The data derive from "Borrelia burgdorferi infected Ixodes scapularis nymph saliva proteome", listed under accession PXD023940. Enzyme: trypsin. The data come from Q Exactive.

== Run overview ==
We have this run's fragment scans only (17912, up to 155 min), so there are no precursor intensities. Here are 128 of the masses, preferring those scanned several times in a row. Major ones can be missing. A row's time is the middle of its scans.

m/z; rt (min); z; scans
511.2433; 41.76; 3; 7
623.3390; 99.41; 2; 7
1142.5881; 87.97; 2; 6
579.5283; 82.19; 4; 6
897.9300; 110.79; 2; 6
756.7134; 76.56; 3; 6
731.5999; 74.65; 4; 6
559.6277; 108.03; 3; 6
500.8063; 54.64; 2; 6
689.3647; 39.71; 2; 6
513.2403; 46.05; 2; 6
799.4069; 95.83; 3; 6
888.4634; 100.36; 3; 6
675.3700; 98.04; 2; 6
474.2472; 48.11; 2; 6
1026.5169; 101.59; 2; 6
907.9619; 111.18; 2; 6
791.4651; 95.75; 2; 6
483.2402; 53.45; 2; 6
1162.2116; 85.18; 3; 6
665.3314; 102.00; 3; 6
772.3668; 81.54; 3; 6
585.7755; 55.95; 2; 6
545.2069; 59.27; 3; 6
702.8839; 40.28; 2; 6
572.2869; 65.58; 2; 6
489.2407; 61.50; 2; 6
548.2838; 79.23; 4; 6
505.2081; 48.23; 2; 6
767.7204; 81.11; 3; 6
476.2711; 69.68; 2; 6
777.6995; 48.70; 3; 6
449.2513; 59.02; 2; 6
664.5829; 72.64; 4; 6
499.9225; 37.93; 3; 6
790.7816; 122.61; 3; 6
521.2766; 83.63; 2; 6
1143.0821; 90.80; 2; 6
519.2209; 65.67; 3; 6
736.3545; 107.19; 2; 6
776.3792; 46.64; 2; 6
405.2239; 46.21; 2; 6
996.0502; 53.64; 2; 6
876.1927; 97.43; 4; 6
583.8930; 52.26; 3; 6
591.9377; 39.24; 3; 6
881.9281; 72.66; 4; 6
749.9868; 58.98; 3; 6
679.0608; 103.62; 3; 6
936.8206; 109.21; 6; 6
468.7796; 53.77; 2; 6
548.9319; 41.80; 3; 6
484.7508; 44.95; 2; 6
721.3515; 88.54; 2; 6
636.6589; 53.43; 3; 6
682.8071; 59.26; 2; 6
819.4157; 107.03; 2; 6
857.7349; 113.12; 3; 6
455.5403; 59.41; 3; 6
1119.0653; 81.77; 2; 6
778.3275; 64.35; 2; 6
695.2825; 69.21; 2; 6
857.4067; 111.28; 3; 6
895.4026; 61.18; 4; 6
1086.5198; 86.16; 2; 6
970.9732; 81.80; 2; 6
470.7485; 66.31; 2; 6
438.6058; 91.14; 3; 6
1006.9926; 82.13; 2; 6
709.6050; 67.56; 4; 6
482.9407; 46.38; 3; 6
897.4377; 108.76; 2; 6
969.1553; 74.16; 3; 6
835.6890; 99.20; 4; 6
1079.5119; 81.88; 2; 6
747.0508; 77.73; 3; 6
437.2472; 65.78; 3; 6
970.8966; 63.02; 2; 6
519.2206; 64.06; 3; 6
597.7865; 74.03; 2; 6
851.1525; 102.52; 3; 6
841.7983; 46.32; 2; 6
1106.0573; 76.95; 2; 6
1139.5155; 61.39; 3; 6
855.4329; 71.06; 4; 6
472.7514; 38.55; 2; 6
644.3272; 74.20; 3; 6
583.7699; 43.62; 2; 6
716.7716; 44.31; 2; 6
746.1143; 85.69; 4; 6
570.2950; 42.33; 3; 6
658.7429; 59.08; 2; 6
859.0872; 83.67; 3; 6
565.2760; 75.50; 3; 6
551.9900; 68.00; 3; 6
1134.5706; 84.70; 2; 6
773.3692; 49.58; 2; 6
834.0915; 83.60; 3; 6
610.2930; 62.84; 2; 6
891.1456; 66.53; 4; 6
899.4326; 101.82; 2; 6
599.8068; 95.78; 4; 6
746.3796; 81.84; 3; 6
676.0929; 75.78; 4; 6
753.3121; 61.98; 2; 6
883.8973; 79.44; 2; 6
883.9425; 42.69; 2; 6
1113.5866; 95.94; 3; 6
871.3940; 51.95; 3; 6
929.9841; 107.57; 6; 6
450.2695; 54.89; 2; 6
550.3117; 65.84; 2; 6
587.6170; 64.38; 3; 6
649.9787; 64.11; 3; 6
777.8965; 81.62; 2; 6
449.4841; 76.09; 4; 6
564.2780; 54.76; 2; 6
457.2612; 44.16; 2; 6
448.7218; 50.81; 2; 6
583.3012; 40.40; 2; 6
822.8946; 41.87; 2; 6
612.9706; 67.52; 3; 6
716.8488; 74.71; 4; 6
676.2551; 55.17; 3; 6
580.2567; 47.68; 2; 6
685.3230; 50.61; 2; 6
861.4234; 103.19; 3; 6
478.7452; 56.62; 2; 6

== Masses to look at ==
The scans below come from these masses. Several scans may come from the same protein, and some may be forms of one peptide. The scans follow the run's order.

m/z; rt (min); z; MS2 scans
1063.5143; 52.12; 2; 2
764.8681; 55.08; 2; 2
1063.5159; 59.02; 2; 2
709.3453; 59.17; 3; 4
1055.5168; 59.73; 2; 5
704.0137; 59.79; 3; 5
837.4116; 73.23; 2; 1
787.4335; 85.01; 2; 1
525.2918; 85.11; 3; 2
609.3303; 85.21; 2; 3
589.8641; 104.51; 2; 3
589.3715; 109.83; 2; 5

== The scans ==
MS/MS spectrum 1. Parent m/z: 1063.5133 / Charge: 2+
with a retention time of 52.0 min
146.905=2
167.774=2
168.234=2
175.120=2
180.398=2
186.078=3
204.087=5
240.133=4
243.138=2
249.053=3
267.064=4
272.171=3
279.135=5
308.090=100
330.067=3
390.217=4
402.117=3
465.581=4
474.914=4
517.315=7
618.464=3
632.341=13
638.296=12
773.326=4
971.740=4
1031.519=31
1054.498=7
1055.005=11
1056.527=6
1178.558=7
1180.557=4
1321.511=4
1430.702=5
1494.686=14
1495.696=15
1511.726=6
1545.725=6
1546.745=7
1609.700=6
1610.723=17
Match: KQFLN[+0.9840]GGTTPTQVDTM[+15.9949]TNR
P(correct): 0.75
What each peak is: {"1031.519": "precursor-CH4SO++", "1495.696": "y(14) iso1", "1494.686": "y(14)", "632.341": "b(5)", "638.296": "y(5)", "1055.005": "precursor-NH3++", "1178.558": "y(10)", "1054.498": "precursor-H2O++", "517.315": "b(4)", "1609.700": "y(15)", "1545.725": "y(15)-CH4SO", "240.133": "b(2)-NH3", "175.120": "y(1)"}

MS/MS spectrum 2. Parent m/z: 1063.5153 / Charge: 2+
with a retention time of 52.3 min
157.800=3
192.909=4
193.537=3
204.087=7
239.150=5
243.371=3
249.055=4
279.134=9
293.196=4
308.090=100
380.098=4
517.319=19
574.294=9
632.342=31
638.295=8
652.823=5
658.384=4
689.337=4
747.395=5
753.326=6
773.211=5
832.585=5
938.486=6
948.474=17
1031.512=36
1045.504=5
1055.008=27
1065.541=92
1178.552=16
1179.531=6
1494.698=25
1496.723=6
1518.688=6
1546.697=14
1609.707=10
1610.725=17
Match: KQFLN[+0.9840]GGTTPTQVDTM[+15.9949]TNR
P(correct): 0.90
What each peak is: {"1031.512": "precursor-CH4SO++", "632.342": "b(5)", "1055.008": "precursor-NH3++", "1494.698": "y(14)", "517.319": "b(4)", "948.474": "b(9)", "1178.552": "y(10)", "1609.707": "y(15)", "574.294": "y(5)-CH4SO", "638.295": "y(5)", "753.326": "y(6)", "239.150": "b(2)-H2O"}

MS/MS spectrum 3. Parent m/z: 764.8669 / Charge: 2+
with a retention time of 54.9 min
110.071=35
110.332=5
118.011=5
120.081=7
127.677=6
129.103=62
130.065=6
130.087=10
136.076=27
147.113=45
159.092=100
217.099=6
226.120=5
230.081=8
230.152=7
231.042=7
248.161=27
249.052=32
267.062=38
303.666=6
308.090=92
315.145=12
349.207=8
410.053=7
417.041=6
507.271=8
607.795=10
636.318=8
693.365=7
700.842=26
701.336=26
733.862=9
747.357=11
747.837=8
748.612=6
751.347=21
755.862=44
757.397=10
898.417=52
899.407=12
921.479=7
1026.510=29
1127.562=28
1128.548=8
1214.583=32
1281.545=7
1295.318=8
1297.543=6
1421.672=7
Match: GAWSTKFDESATTK
P(correct): 0.99
What each peak is: {"159.092": "imm. W", "129.103": "y(1)-H2O", "898.417": "y(8)", "147.113": "y(1)", "755.862": "precursor-H2O++", "1214.583": "y(11)", "1026.510": "y(9)", "1127.562": "y(10)", "248.161": "y(2)", "700.842": "y(12)++", "751.347": "y(7)", "315.145": "b(3)", "607.795": "y(11)++", "130.087": "y(1)-NH3", "636.318": "y(6)", "349.207": "y(3)", "507.271": "y(5)", "230.152": "y(2)-H2O", "120.081": "imm. F"}

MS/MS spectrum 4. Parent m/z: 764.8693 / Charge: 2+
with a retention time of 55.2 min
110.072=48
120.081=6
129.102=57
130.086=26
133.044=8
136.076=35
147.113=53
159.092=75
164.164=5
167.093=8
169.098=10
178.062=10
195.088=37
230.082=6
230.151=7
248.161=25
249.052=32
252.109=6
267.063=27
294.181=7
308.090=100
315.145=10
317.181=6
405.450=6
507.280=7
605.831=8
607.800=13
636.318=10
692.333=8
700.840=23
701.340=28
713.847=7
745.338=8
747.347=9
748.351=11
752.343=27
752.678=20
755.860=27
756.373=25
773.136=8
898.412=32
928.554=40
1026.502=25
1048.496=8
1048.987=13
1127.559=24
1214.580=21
The same precursor as scan 3 and at about the same time. Recurring here: that scan's y(5), y(6), y(8), y(9), y(10), y(11), y(11)++ and y(12)++.
Match: GAWSTKFDESATTK
P(correct): 0.99
What each peak is: {"159.092": "imm. W", "129.102": "y(1)-H2O", "147.113": "y(1)", "898.412": "y(8)", "701.340": "y(12)++ iso1", "755.860": "precursor-H2O++", "130.086": "y(1)-NH3", "1026.502": "y(9)", "248.161": "y(2)", "1127.559": "y(10)", "700.840": "y(12)++", "1214.580": "y(11)", "607.800": "y(11)++", "636.318": "y(6)", "315.145": "b(3)", "692.333": "y(12)-NH3++", "230.151": "y(2)-H2O", "507.280": "y(5)", "317.181": "int STK", "120.081": "imm. F"}

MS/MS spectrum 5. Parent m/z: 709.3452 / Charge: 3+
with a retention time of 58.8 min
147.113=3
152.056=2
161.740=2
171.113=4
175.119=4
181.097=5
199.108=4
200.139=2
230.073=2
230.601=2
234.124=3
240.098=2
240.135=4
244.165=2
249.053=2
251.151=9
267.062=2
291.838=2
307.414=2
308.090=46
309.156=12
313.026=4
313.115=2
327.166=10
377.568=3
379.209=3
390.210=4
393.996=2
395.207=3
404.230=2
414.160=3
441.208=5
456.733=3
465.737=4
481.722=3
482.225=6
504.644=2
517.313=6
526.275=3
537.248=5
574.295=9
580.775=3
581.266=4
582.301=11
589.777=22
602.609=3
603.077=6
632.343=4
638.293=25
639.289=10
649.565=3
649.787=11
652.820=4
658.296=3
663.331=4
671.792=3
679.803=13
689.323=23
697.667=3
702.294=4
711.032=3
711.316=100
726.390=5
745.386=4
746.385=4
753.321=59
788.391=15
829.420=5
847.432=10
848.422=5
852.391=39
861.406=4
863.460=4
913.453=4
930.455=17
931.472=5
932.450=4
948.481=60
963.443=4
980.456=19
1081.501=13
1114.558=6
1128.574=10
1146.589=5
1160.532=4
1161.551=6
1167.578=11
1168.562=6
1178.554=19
Same neutral mass as scan 2, at another charge, but 6 min later. Recurring here: that scan's b(4), b(5), b(9), y(5), y(6) and y(10).
Match: KQFLN[+0.9840]GGTTPTQVDTM[+15.9949]TNR
P(correct): 0.99
What each peak is: {"948.481": "b(9)", "753.321": "y(6)", "852.391": "y(7)", "638.293": "y(5)", "689.323": "y(6)-CH4SO", "589.777": "y(10)++", "1178.554": "y(10)", "980.456": "y(8)", "788.391": "y(7)-CH4SO", "1081.501": "y(9)", "309.156": "int PTQ-H2O", "847.432": "b(8)", "1128.574": "b(11)-H2O", "327.166": "int PTQ", "574.295": "y(5)-CH4SO", "517.313": "b(4)", "1114.558": "y(10)-CH4SO", "829.420": "b(8)-H2O", "1146.589": "b(11)", "181.097": "int TP-H2O", "537.248": "y(4)", "390.210": "y(3)", "581.266": "y(10)-NH3++", "199.108": "int TP", "1160.532": "y(10)-H2O", "240.135": "b(2)-NH3", "465.737": "b(9)-H2O++", "746.385": "b(7)", "175.119": "y(1)", "632.343": "b(5)", "171.113": "int TP-CO", "580.775": "y(10)-H2O++", "481.722": "y(8)-H2O++", "404.230": "b(3)"}

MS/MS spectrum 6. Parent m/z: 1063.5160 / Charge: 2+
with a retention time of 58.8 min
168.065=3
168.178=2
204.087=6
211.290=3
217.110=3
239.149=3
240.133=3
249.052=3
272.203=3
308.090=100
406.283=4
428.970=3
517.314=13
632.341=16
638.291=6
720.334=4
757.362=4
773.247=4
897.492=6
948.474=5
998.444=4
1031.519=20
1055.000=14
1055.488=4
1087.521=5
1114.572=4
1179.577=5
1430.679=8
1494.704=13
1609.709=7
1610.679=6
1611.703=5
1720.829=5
Same precursor as scan 2, but 6 min later. The peaks in common include that scan's b(4), b(5), b(9), y(5) and y(15).
Match: KQFLN[+0.9840]GGTTPTQVDTM[+15.9949]TNR
P(correct): 0.60
What each peak is: {"1031.519": "precursor-CH4SO++", "632.341": "b(5)", "1055.000": "precursor-NH3++", "517.314": "b(4)", "1430.679": "y(14)-CH4SO", "1609.709": "y(15)", "638.291": "y(5)", "948.474": "b(9)", "239.149": "b(2)-H2O", "240.133": "b(2)-NH3"}

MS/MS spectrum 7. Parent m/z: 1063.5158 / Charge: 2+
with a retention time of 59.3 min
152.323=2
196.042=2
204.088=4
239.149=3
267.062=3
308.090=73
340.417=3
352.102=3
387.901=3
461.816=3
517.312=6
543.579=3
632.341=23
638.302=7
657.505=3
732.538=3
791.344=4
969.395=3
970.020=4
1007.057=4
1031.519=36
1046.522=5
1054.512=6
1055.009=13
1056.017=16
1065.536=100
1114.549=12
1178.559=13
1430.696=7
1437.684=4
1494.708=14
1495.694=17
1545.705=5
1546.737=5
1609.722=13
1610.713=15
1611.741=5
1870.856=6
The same precursor as scan 2, but 7 min later. Shared peaks include that scan's b(4), b(5), y(5), y(10), y(14) and y(15).
Match: KQFLN[+0.9840]GGTTPTQVDTM[+15.9949]TNR
P(correct): 0.85
What each peak is: {"1031.519": "precursor-CH4SO++", "632.341": "b(5)", "1610.713": "y(15) iso1", "1494.708": "y(14)", "1055.009": "precursor-NH3++", "1609.722": "y(15)", "1178.559": "y(10)", "1430.696": "y(14)-CH4SO", "638.302": "y(5)", "517.312": "b(4)", "1054.512": "precursor-H2O++", "1437.684": "y(13)", "239.149": "b(2)-H2O"}

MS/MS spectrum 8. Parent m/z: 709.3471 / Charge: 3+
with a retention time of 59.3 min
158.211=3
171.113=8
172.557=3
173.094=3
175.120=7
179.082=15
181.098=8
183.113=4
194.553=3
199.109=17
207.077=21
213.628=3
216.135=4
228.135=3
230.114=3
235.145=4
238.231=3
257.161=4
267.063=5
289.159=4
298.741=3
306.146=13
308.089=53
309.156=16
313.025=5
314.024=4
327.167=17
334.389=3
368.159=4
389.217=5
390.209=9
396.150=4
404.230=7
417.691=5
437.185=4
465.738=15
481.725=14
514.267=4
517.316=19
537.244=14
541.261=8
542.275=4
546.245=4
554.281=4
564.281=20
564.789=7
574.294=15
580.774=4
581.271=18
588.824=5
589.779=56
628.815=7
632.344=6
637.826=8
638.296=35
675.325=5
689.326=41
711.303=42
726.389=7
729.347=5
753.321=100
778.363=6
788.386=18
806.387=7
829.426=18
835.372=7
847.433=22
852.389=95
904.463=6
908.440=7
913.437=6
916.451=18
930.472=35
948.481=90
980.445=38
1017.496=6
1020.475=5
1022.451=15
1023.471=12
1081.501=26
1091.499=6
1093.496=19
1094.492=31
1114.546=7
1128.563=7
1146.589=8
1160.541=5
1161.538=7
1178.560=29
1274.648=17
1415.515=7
Same neutral mass as scan 7, at another charge and at about the same time. The peaks in common include scan 7's b(4), b(5), y(5) and y(10).
Match: KQFLN[+0.9840]GGTTPTQVDTM[+15.9949]TNR
P(correct): 0.99
What each peak is: {"753.321": "y(6)", "852.389": "y(7)", "948.481": "b(9)", "589.779": "y(10)++", "689.326": "y(6)-CH4SO", "980.445": "y(8)", "638.296": "y(5)", "930.472": "b(9)-H2O", "1178.560": "y(10)", "1081.501": "y(9)", "847.433": "b(8)", "517.316": "b(4)", "581.271": "y(10)-NH3++", "916.451": "y(8)-CH4SO", "829.426": "b(8)-H2O", "199.109": "int TP", "327.167": "int PTQ", "1274.648": "b(12)", "309.156": "int PTQ-H2O", "465.738": "b(9)-H2O++", "574.294": "y(5)-CH4SO", "537.244": "y(4)", "481.725": "y(8)-H2O++", "390.209": "y(3)", "181.098": "int TP-H2O", "171.113": "int TP-CO", "541.261": "y(9)++", "1146.589": "b(11)", "637.826": "b(12)++", "1114.546": "y(10)-CH4SO", "1128.563": "b(11)-H2O", "628.815": "b(12)-H2O++", "1161.538": "y(10)-NH3", "835.372": "y(7)-NH3", "564.789": "b(11)-H2O++", "175.120": "y(1)", "404.230": "b(3)", "632.344": "b(5)", "1017.496": "y(9)-CH4SO", "1160.541": "y(10)-H2O", "389.217": "int QFL", "417.691": "y(7)-H2O++", "729.347": "b(7)-NH3", "514.267": "b(10)-H2O++", "368.159": "y(6)-H2O++", "257.161": "b(2)", "580.774": "y(10)-H2O++", "289.159": "y(2)", "230.114": "int TQ", "228.135": "int QV"}

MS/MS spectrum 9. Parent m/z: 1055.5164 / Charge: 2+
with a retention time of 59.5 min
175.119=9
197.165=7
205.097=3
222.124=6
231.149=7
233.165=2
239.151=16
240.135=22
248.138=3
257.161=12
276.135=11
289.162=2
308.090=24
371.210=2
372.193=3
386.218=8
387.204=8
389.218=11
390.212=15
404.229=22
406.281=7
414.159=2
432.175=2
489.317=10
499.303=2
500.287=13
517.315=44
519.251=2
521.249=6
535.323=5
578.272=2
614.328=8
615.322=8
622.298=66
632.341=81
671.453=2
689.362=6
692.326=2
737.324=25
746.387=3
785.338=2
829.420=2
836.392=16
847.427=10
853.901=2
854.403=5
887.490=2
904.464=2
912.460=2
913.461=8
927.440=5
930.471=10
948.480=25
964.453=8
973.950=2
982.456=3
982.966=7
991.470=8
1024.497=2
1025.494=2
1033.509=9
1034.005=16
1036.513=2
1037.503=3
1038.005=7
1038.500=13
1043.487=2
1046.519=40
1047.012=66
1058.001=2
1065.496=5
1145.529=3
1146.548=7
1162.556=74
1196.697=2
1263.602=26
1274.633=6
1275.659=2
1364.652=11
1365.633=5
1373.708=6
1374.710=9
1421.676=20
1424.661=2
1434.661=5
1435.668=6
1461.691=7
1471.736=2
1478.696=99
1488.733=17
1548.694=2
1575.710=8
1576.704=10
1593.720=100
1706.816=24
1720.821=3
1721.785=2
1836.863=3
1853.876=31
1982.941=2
Relative to scan 5, the neutral mass is about 16.00 Da lighter. Recurring here: scan 5's b(3), b(4), b(5), b(7), b(8), b(9), y(1) and y(3). Moved by the same mass: scan 5's y(4) to 521.249, y(5) to 622.298, y(6) to 737.324, y(7) to 836.392, y(8) to 964.453.
Match: KQFLN[+0.9840]GGTTPTQVDTMTNR
P(correct): 0.99
What each peak is: {"1593.720": "y(15)", "1478.696": "y(14)", "632.341": "b(5)", "1162.556": "y(10)", "622.298": "y(5)", "1047.012": "precursor-NH3++", "517.315": "b(4)", "1046.519": "precursor-H2O++", "1853.876": "y(17)", "1263.602": "y(11)", "737.324": "y(6)", "948.480": "b(9)", "1706.816": "y(16)", "404.229": "b(3)", "240.135": "b(2)-NH3", "1421.676": "y(13)", "1488.733": "b(14)", "836.392": "y(7)", "239.151": "b(2)-H2O", "390.212": "y(3)", "500.287": "b(4)-NH3", "257.161": "b(2)", "389.218": "int QFL", "276.135": "int QF", "1364.652": "y(12)", "847.427": "b(8)", "489.317": "a(4)", "930.471": "b(9)-H2O", "1576.704": "y(15)-NH3", "175.119": "y(1)", "1374.710": "b(13) iso1", "614.328": "b(5)-H2O", "387.204": "b(3)-NH3", "991.470": "y(18)++", "615.322": "b(5)-NH3", "1575.710": "y(15)-H2O", "386.218": "b(3)-H2O", "964.453": "y(8)", "982.966": "y(18)-NH3++", "1373.708": "b(13)", "521.249": "y(4)", "1274.633": "b(12)", "689.362": "b(6)", "927.440": "y(17)++", "1065.496": "y(9)", "248.138": "int QF-CO", "1145.529": "y(10)-NH3", "1836.863": "y(17)-NH3", "982.456": "y(18)-H2O++", "746.387": "b(7)", "1720.821": "b(16)", "829.420": "b(8)-H2O", "499.303": "b(4)-H2O", "853.901": "y(16)++", "289.162": "y(2)"}

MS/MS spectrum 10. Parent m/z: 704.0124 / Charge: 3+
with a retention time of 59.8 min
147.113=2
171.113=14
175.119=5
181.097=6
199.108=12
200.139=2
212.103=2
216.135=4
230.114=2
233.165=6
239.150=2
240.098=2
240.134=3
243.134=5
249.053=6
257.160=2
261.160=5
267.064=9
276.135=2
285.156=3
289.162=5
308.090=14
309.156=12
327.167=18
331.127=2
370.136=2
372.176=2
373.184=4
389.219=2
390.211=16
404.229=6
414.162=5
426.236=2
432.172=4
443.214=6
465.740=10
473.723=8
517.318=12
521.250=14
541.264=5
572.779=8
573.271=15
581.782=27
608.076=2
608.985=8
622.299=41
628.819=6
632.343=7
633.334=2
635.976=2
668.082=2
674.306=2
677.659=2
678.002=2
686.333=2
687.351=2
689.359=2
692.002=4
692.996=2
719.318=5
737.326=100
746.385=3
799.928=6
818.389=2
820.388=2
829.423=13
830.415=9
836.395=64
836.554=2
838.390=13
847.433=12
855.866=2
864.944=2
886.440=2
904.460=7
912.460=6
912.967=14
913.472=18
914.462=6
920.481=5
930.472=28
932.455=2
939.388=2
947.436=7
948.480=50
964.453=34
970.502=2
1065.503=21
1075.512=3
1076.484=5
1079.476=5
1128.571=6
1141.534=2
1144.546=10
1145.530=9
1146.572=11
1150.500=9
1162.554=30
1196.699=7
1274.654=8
Same neutral mass as scan 9, at another charge and at about the same time. Recurring here: that scan's y(3), y(4), y(5), y(6), y(7), y(8), y(9) and y(10).
Match: KQFLN[+0.9840]GGTTPTQVDTMTNR
P(correct): 0.99
What each peak is: {"737.326": "y(6)", "836.395": "y(7)", "948.480": "b(9)", "622.299": "y(5)", "964.453": "y(8)", "1162.554": "y(10)", "930.472": "b(9)-H2O", "581.782": "y(10)++", "1065.503": "y(9)", "327.167": "int PTQ", "390.211": "y(3)", "573.271": "y(10)-NH3++", "171.113": "int TP-CO", "521.250": "y(4)", "829.423": "b(8)-H2O", "847.433": "b(8)", "309.156": "int PTQ-H2O", "199.108": "int TP", "517.318": "b(4)", "1146.572": "b(11)", "1144.546": "y(10)-H2O", "465.740": "b(9)-H2O++", "1145.530": "y(10)-NH3", "830.415": "b(8)-NH3", "473.723": "y(8)-H2O++", "572.779": "y(10)-H2O++", "1274.654": "b(12)", "947.436": "y(8)-NH3", "632.343": "b(5)", "233.165": "int FL-CO", "628.819": "b(12)-H2O++", "181.097": "int TP-H2O", "1128.571": "b(11)-H2O", "404.229": "b(3)", "289.162": "y(2)", "175.119": "y(1)", "920.481": "a(9)", "541.264": "int PTQVD", "261.160": "int FL", "719.318": "y(6)-H2O", "373.184": "y(3)-NH3", "240.134": "b(2)-NH3", "746.385": "b(7)", "239.150": "b(2)-H2O", "689.359": "b(6)", "212.103": "int TQ-H2O", "276.135": "int QF", "257.160": "b(2)", "389.219": "int QFL", "687.351": "b(13)++", "230.114": "int TQ", "331.127": "int N[+0.9840]GGT", "426.236": "int PTQV", "818.389": "y(7)-H2O"}

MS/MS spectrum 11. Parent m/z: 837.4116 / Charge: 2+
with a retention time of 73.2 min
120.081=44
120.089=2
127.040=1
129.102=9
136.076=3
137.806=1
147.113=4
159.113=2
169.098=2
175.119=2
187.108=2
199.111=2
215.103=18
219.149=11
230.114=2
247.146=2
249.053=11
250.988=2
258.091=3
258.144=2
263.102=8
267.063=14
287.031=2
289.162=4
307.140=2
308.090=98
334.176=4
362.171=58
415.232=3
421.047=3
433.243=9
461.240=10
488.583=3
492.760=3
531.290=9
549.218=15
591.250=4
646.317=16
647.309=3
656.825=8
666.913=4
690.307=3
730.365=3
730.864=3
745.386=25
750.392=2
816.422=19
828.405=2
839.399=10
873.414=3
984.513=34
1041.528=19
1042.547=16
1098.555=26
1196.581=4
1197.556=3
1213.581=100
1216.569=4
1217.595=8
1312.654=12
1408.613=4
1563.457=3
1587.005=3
Match: VDFVN[+0.9840]GGPAAVDEINR
P(correct): 0.99
What each peak is: {"1213.581": "y(12)", "362.171": "b(3)", "120.081": "imm. F", "984.513": "y(9)", "1098.555": "y(11)", "745.386": "y(6)", "816.422": "y(7)", "1041.528": "y(10)", "215.103": "b(2)", "646.317": "y(5)", "1312.654": "y(13)", "219.149": "int FV-CO", "461.240": "b(4)", "531.290": "y(4)", "433.243": "a(4)", "656.825": "y(13)++", "263.102": "int DF", "334.176": "a(3)", "289.162": "y(2)", "492.760": "y(9)++", "730.864": "y(14)++ iso1", "690.307": "b(7)", "730.365": "y(14)++", "828.405": "precursor-H2O++", "247.146": "int FV", "175.119": "y(1)", "187.108": "a(2)", "169.098": "int PA"}

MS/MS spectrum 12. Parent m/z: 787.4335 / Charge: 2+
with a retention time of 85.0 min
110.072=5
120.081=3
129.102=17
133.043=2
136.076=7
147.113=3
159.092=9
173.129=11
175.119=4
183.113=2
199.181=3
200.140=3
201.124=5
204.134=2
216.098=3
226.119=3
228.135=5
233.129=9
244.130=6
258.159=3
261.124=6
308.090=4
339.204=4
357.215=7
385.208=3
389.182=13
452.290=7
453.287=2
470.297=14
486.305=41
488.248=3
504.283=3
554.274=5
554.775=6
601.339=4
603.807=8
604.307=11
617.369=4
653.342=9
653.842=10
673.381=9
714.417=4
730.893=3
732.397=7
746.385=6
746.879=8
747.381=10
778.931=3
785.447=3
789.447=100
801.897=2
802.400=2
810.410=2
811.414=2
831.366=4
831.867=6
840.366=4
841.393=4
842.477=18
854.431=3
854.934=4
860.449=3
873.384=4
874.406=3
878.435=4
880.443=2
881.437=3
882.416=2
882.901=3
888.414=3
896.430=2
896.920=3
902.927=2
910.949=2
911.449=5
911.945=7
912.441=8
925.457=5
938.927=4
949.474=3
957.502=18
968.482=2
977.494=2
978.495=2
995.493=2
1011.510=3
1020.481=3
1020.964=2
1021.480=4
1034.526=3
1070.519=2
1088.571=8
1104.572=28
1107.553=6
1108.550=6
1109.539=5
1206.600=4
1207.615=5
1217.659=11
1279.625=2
Match: IDKLFDGALDPLTR
P(correct): 0.99
What each peak is: {"486.305": "y(4)", "1104.572": "y(10)", "957.502": "y(9)", "842.477": "y(8)", "470.297": "b(4)", "1217.659": "y(11)", "673.381": "y(12)++", "1088.571": "b(10)", "452.290": "b(4)-H2O", "357.215": "b(3)", "732.397": "b(6)", "201.124": "a(2)", "714.417": "y(6)", "339.204": "b(3)-H2O", "175.119": "y(1)", "617.369": "b(5)", "601.339": "y(5)", "730.893": "y(13)++", "785.447": "y(7)", "778.931": "precursor-NH3++", "860.449": "b(8)", "120.081": "imm. F", "258.159": "y(2)-H2O", "504.283": "int DKLF"}

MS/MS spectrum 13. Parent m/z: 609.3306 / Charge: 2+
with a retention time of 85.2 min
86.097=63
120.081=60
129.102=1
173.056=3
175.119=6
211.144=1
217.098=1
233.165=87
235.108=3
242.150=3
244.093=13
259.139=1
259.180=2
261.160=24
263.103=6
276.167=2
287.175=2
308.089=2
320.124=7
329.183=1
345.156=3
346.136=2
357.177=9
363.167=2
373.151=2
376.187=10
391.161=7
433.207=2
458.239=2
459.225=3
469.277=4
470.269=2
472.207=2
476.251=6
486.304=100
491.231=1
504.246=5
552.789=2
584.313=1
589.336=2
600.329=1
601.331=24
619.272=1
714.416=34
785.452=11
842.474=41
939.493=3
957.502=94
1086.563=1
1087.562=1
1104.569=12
Against scan 12, this peptide measures about 356.21 Da lighter. Recurring here: scan 12's y(1), y(4), y(5), y(6), y(7), y(8), y(9) and y(10). Moved by the same mass, divided by the ion's charge: scan 12's b(5) to 261.160 (b(2) here), b(6) to 376.187 (b(3) here), b(8) to 504.246 (b(5) here), y(13)++ to 552.789 (y(10)++ here).
Match: LFDGALDPLTR
P(correct): 0.99
What each peak is: {"486.304": "y(4)", "957.502": "y(9)", "233.165": "a(2)", "86.097": "imm. L/I", "120.081": "imm. F", "842.474": "y(8)", "714.416": "y(6)", "601.331": "y(5)", "261.160": "b(2)", "244.093": "int DGA", "1104.569": "y(10)", "785.452": "y(7)", "376.187": "b(3)", "357.177": "int DGAL", "320.124": "int FDG", "391.161": "int FDGA", "175.119": "y(1)", "263.103": "int FD", "476.251": "a(5)", "504.246": "b(5)", "469.277": "y(4)-NH3", "235.108": "int FD-CO", "939.493": "y(9)-H2O", "173.056": "int DG", "242.150": "int GAL", "276.167": "y(2)", "433.207": "b(4)", "552.789": "y(10)++", "1087.562": "y(10)-H2O iso1", "1086.563": "y(10)-H2O", "211.144": "int PL", "259.139": "y(2)-NH3", "600.329": "precursor-H2O++"}

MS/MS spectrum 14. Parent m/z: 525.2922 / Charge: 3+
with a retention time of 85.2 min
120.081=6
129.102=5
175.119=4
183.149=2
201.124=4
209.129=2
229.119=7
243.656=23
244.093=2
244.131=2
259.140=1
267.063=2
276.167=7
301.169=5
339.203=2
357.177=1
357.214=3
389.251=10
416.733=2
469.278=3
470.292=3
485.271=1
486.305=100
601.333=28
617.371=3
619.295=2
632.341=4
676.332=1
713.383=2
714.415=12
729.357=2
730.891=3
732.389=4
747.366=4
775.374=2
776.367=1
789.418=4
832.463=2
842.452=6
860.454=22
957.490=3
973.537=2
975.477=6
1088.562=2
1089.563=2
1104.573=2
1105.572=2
Same neutral mass as scan 12, in a different charge state and at about the same time. Recurring here: scan 12's b(8), b(10), y(1), y(4), y(5), y(6), y(10) and y(13)++.
Match: IDKLFDGALDPLTR
P(correct): 0.99
What each peak is: {"486.305": "y(4)", "601.333": "y(5)", "243.656": "y(4)++", "860.454": "b(8)", "714.415": "y(6)", "389.251": "y(3)", "229.119": "b(2)", "276.167": "y(2)", "120.081": "imm. F", "301.169": "y(5)++", "175.119": "y(1)", "789.418": "b(7)", "201.124": "a(2)", "732.389": "b(6)", "617.371": "b(5)", "357.214": "b(3)", "730.891": "y(13)++", "469.278": "y(4)-NH3", "832.463": "a(8)", "244.131": "int DK", "973.537": "b(9)", "1089.563": "b(10) iso1", "339.203": "b(3)-H2O", "244.093": "int DGA", "1088.562": "b(10)", "1105.572": "y(10) iso1", "1104.573": "y(10)", "357.177": "int DGAL", "259.140": "y(2)-NH3"}

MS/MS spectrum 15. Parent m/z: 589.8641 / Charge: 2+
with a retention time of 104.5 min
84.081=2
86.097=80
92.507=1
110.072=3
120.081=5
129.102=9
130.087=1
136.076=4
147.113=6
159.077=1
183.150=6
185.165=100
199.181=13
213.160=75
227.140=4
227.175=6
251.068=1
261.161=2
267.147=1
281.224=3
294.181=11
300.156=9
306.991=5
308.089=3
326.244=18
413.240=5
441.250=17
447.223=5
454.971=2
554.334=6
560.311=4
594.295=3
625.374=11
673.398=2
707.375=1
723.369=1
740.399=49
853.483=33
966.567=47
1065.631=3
Match: LVLLN[+0.9840]AIFFK
P(correct): 0.99
What each peak is: {"185.165": "a(2)", "86.097": "imm. L/I", "213.160": "b(2)", "740.399": "y(6)", "966.567": "y(8)", "853.483": "y(7)", "326.244": "b(3)", "441.250": "y(3)", "199.181": "int LL-CO", "625.374": "y(5)", "294.181": "y(2)", "129.102": "y(1)-H2O", "300.156": "int LN[+0.9840]A", "147.113": "y(1)", "554.334": "y(4)", "227.175": "int LL", "413.240": "int LLN[+0.9840]A", "447.223": "int N[+0.9840]AIF", "120.081": "imm. F", "1065.631": "y(9)", "84.081": "imm. K-NH3", "261.161": "int IF", "130.087": "y(1)-NH3", "723.369": "y(6)-NH3"}

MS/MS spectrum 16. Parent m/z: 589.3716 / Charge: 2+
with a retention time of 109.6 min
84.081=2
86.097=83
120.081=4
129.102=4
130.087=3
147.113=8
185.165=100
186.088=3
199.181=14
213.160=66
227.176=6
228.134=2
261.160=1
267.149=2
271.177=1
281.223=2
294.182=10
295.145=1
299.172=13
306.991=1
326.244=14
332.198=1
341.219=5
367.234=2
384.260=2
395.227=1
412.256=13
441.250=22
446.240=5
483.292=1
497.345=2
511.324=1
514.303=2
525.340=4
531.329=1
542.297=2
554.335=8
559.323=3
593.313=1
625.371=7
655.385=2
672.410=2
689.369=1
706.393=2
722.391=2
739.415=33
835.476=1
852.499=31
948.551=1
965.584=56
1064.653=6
Compared with scan 15, this peptide measures about 0.99 Da lighter. Recurring here: that scan's b(2), b(3), y(1), y(2), y(3), y(4) and y(5). Shifted by that mass: that scan's y(6) to 739.415, y(7) to 852.499, y(8) to 965.584, y(9) to 1064.653.
Match: LVLLNAIFFK
P(correct): 0.99
What each peak is: {"185.165": "a(2)", "86.097": "imm. L/I", "213.160": "b(2)", "965.584": "y(8)", "739.415": "y(6)", "852.499": "y(7)", "441.250": "y(3)", "199.181": "int LL-CO", "326.244": "b(3)", "299.172": "int LNA", "412.256": "int LLNA", "294.182": "y(2)", "147.113": "y(1)", "554.335": "y(4)", "625.371": "y(5)", "227.176": "int LL", "1064.653": "y(9)", "341.219": "int LLN", "446.240": "int NAIF", "120.081": "imm. F", "129.102": "y(1)-H2O", "186.088": "int NA", "130.087": "y(1)-NH3", "84.081": "imm. K-NH3", "722.391": "y(6)-NH3", "267.149": "int FF-CO", "228.134": "int LN", "332.198": "int AIF", "261.160": "int IF", "835.476": "y(7)-NH3", "483.292": "y(8)++", "948.551": "y(8)-NH3", "295.145": "int FF"}

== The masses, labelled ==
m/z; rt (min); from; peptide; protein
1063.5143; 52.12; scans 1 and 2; KQFLN[+0.9840]GGTTPTQVDTM[+15.9949]TNR; Putative serine proteinase inhibitor (A0A4D5S348)
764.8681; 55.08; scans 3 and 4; GAWSTKFDESATTK; Putative serine proteinase inhibitor (A0A4D5S348)
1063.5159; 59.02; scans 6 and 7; KQFLN[+0.9840]GGTTPTQVDTM[+15.9949]TNR; Putative serine proteinase inhibitor (A0A4D5S348)
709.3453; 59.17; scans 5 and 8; KQFLN[+0.9840]GGTTPTQVDTM[+15.9949]TNR; Putative serine proteinase inhibitor (A0A4D5S348)
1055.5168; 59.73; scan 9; KQFLN[+0.9840]GGTTPTQVDTMTNR; Putative serine proteinase inhibitor (A0A4D5S348)
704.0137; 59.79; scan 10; KQFLN[+0.9840]GGTTPTQVDTMTNR; Putative serine proteinase inhibitor (A0A4D5S348)
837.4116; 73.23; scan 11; VDFVN[+0.9840]GGPAAVDEINR; Putative serine proteinase inhibitor (A0A4D5S348)
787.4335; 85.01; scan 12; IDKLFDGALDPLTR; Putative serine proteinase inhibitor (A0A4D5S348)
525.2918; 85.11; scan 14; IDKLFDGALDPLTR; Putative serine proteinase inhibitor (A0A4D5S348)
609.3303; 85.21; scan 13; LFDGALDPLTR; Putative serine proteinase inhibitor (A0A4D5S348)
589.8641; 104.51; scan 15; LVLLN[+0.9840]AIFFK; Putative serine proteinase inhibitor (A0A4D5S348)
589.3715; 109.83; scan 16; LVLLNAIFFK; Putative serine proteinase inhibitor (A0A4D5S348)

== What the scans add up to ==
- Scans 2, 3, 4, 5, 7, 8, 9, 10, 11, 12, 13, 14, 15 and 16: 6 peptides of Putative serine proteinase inhibitor (A0A4D5S348). These scans cover residues 149-164 and 174-230 of its 407 residues. Scans 1 and 6 may belong here too.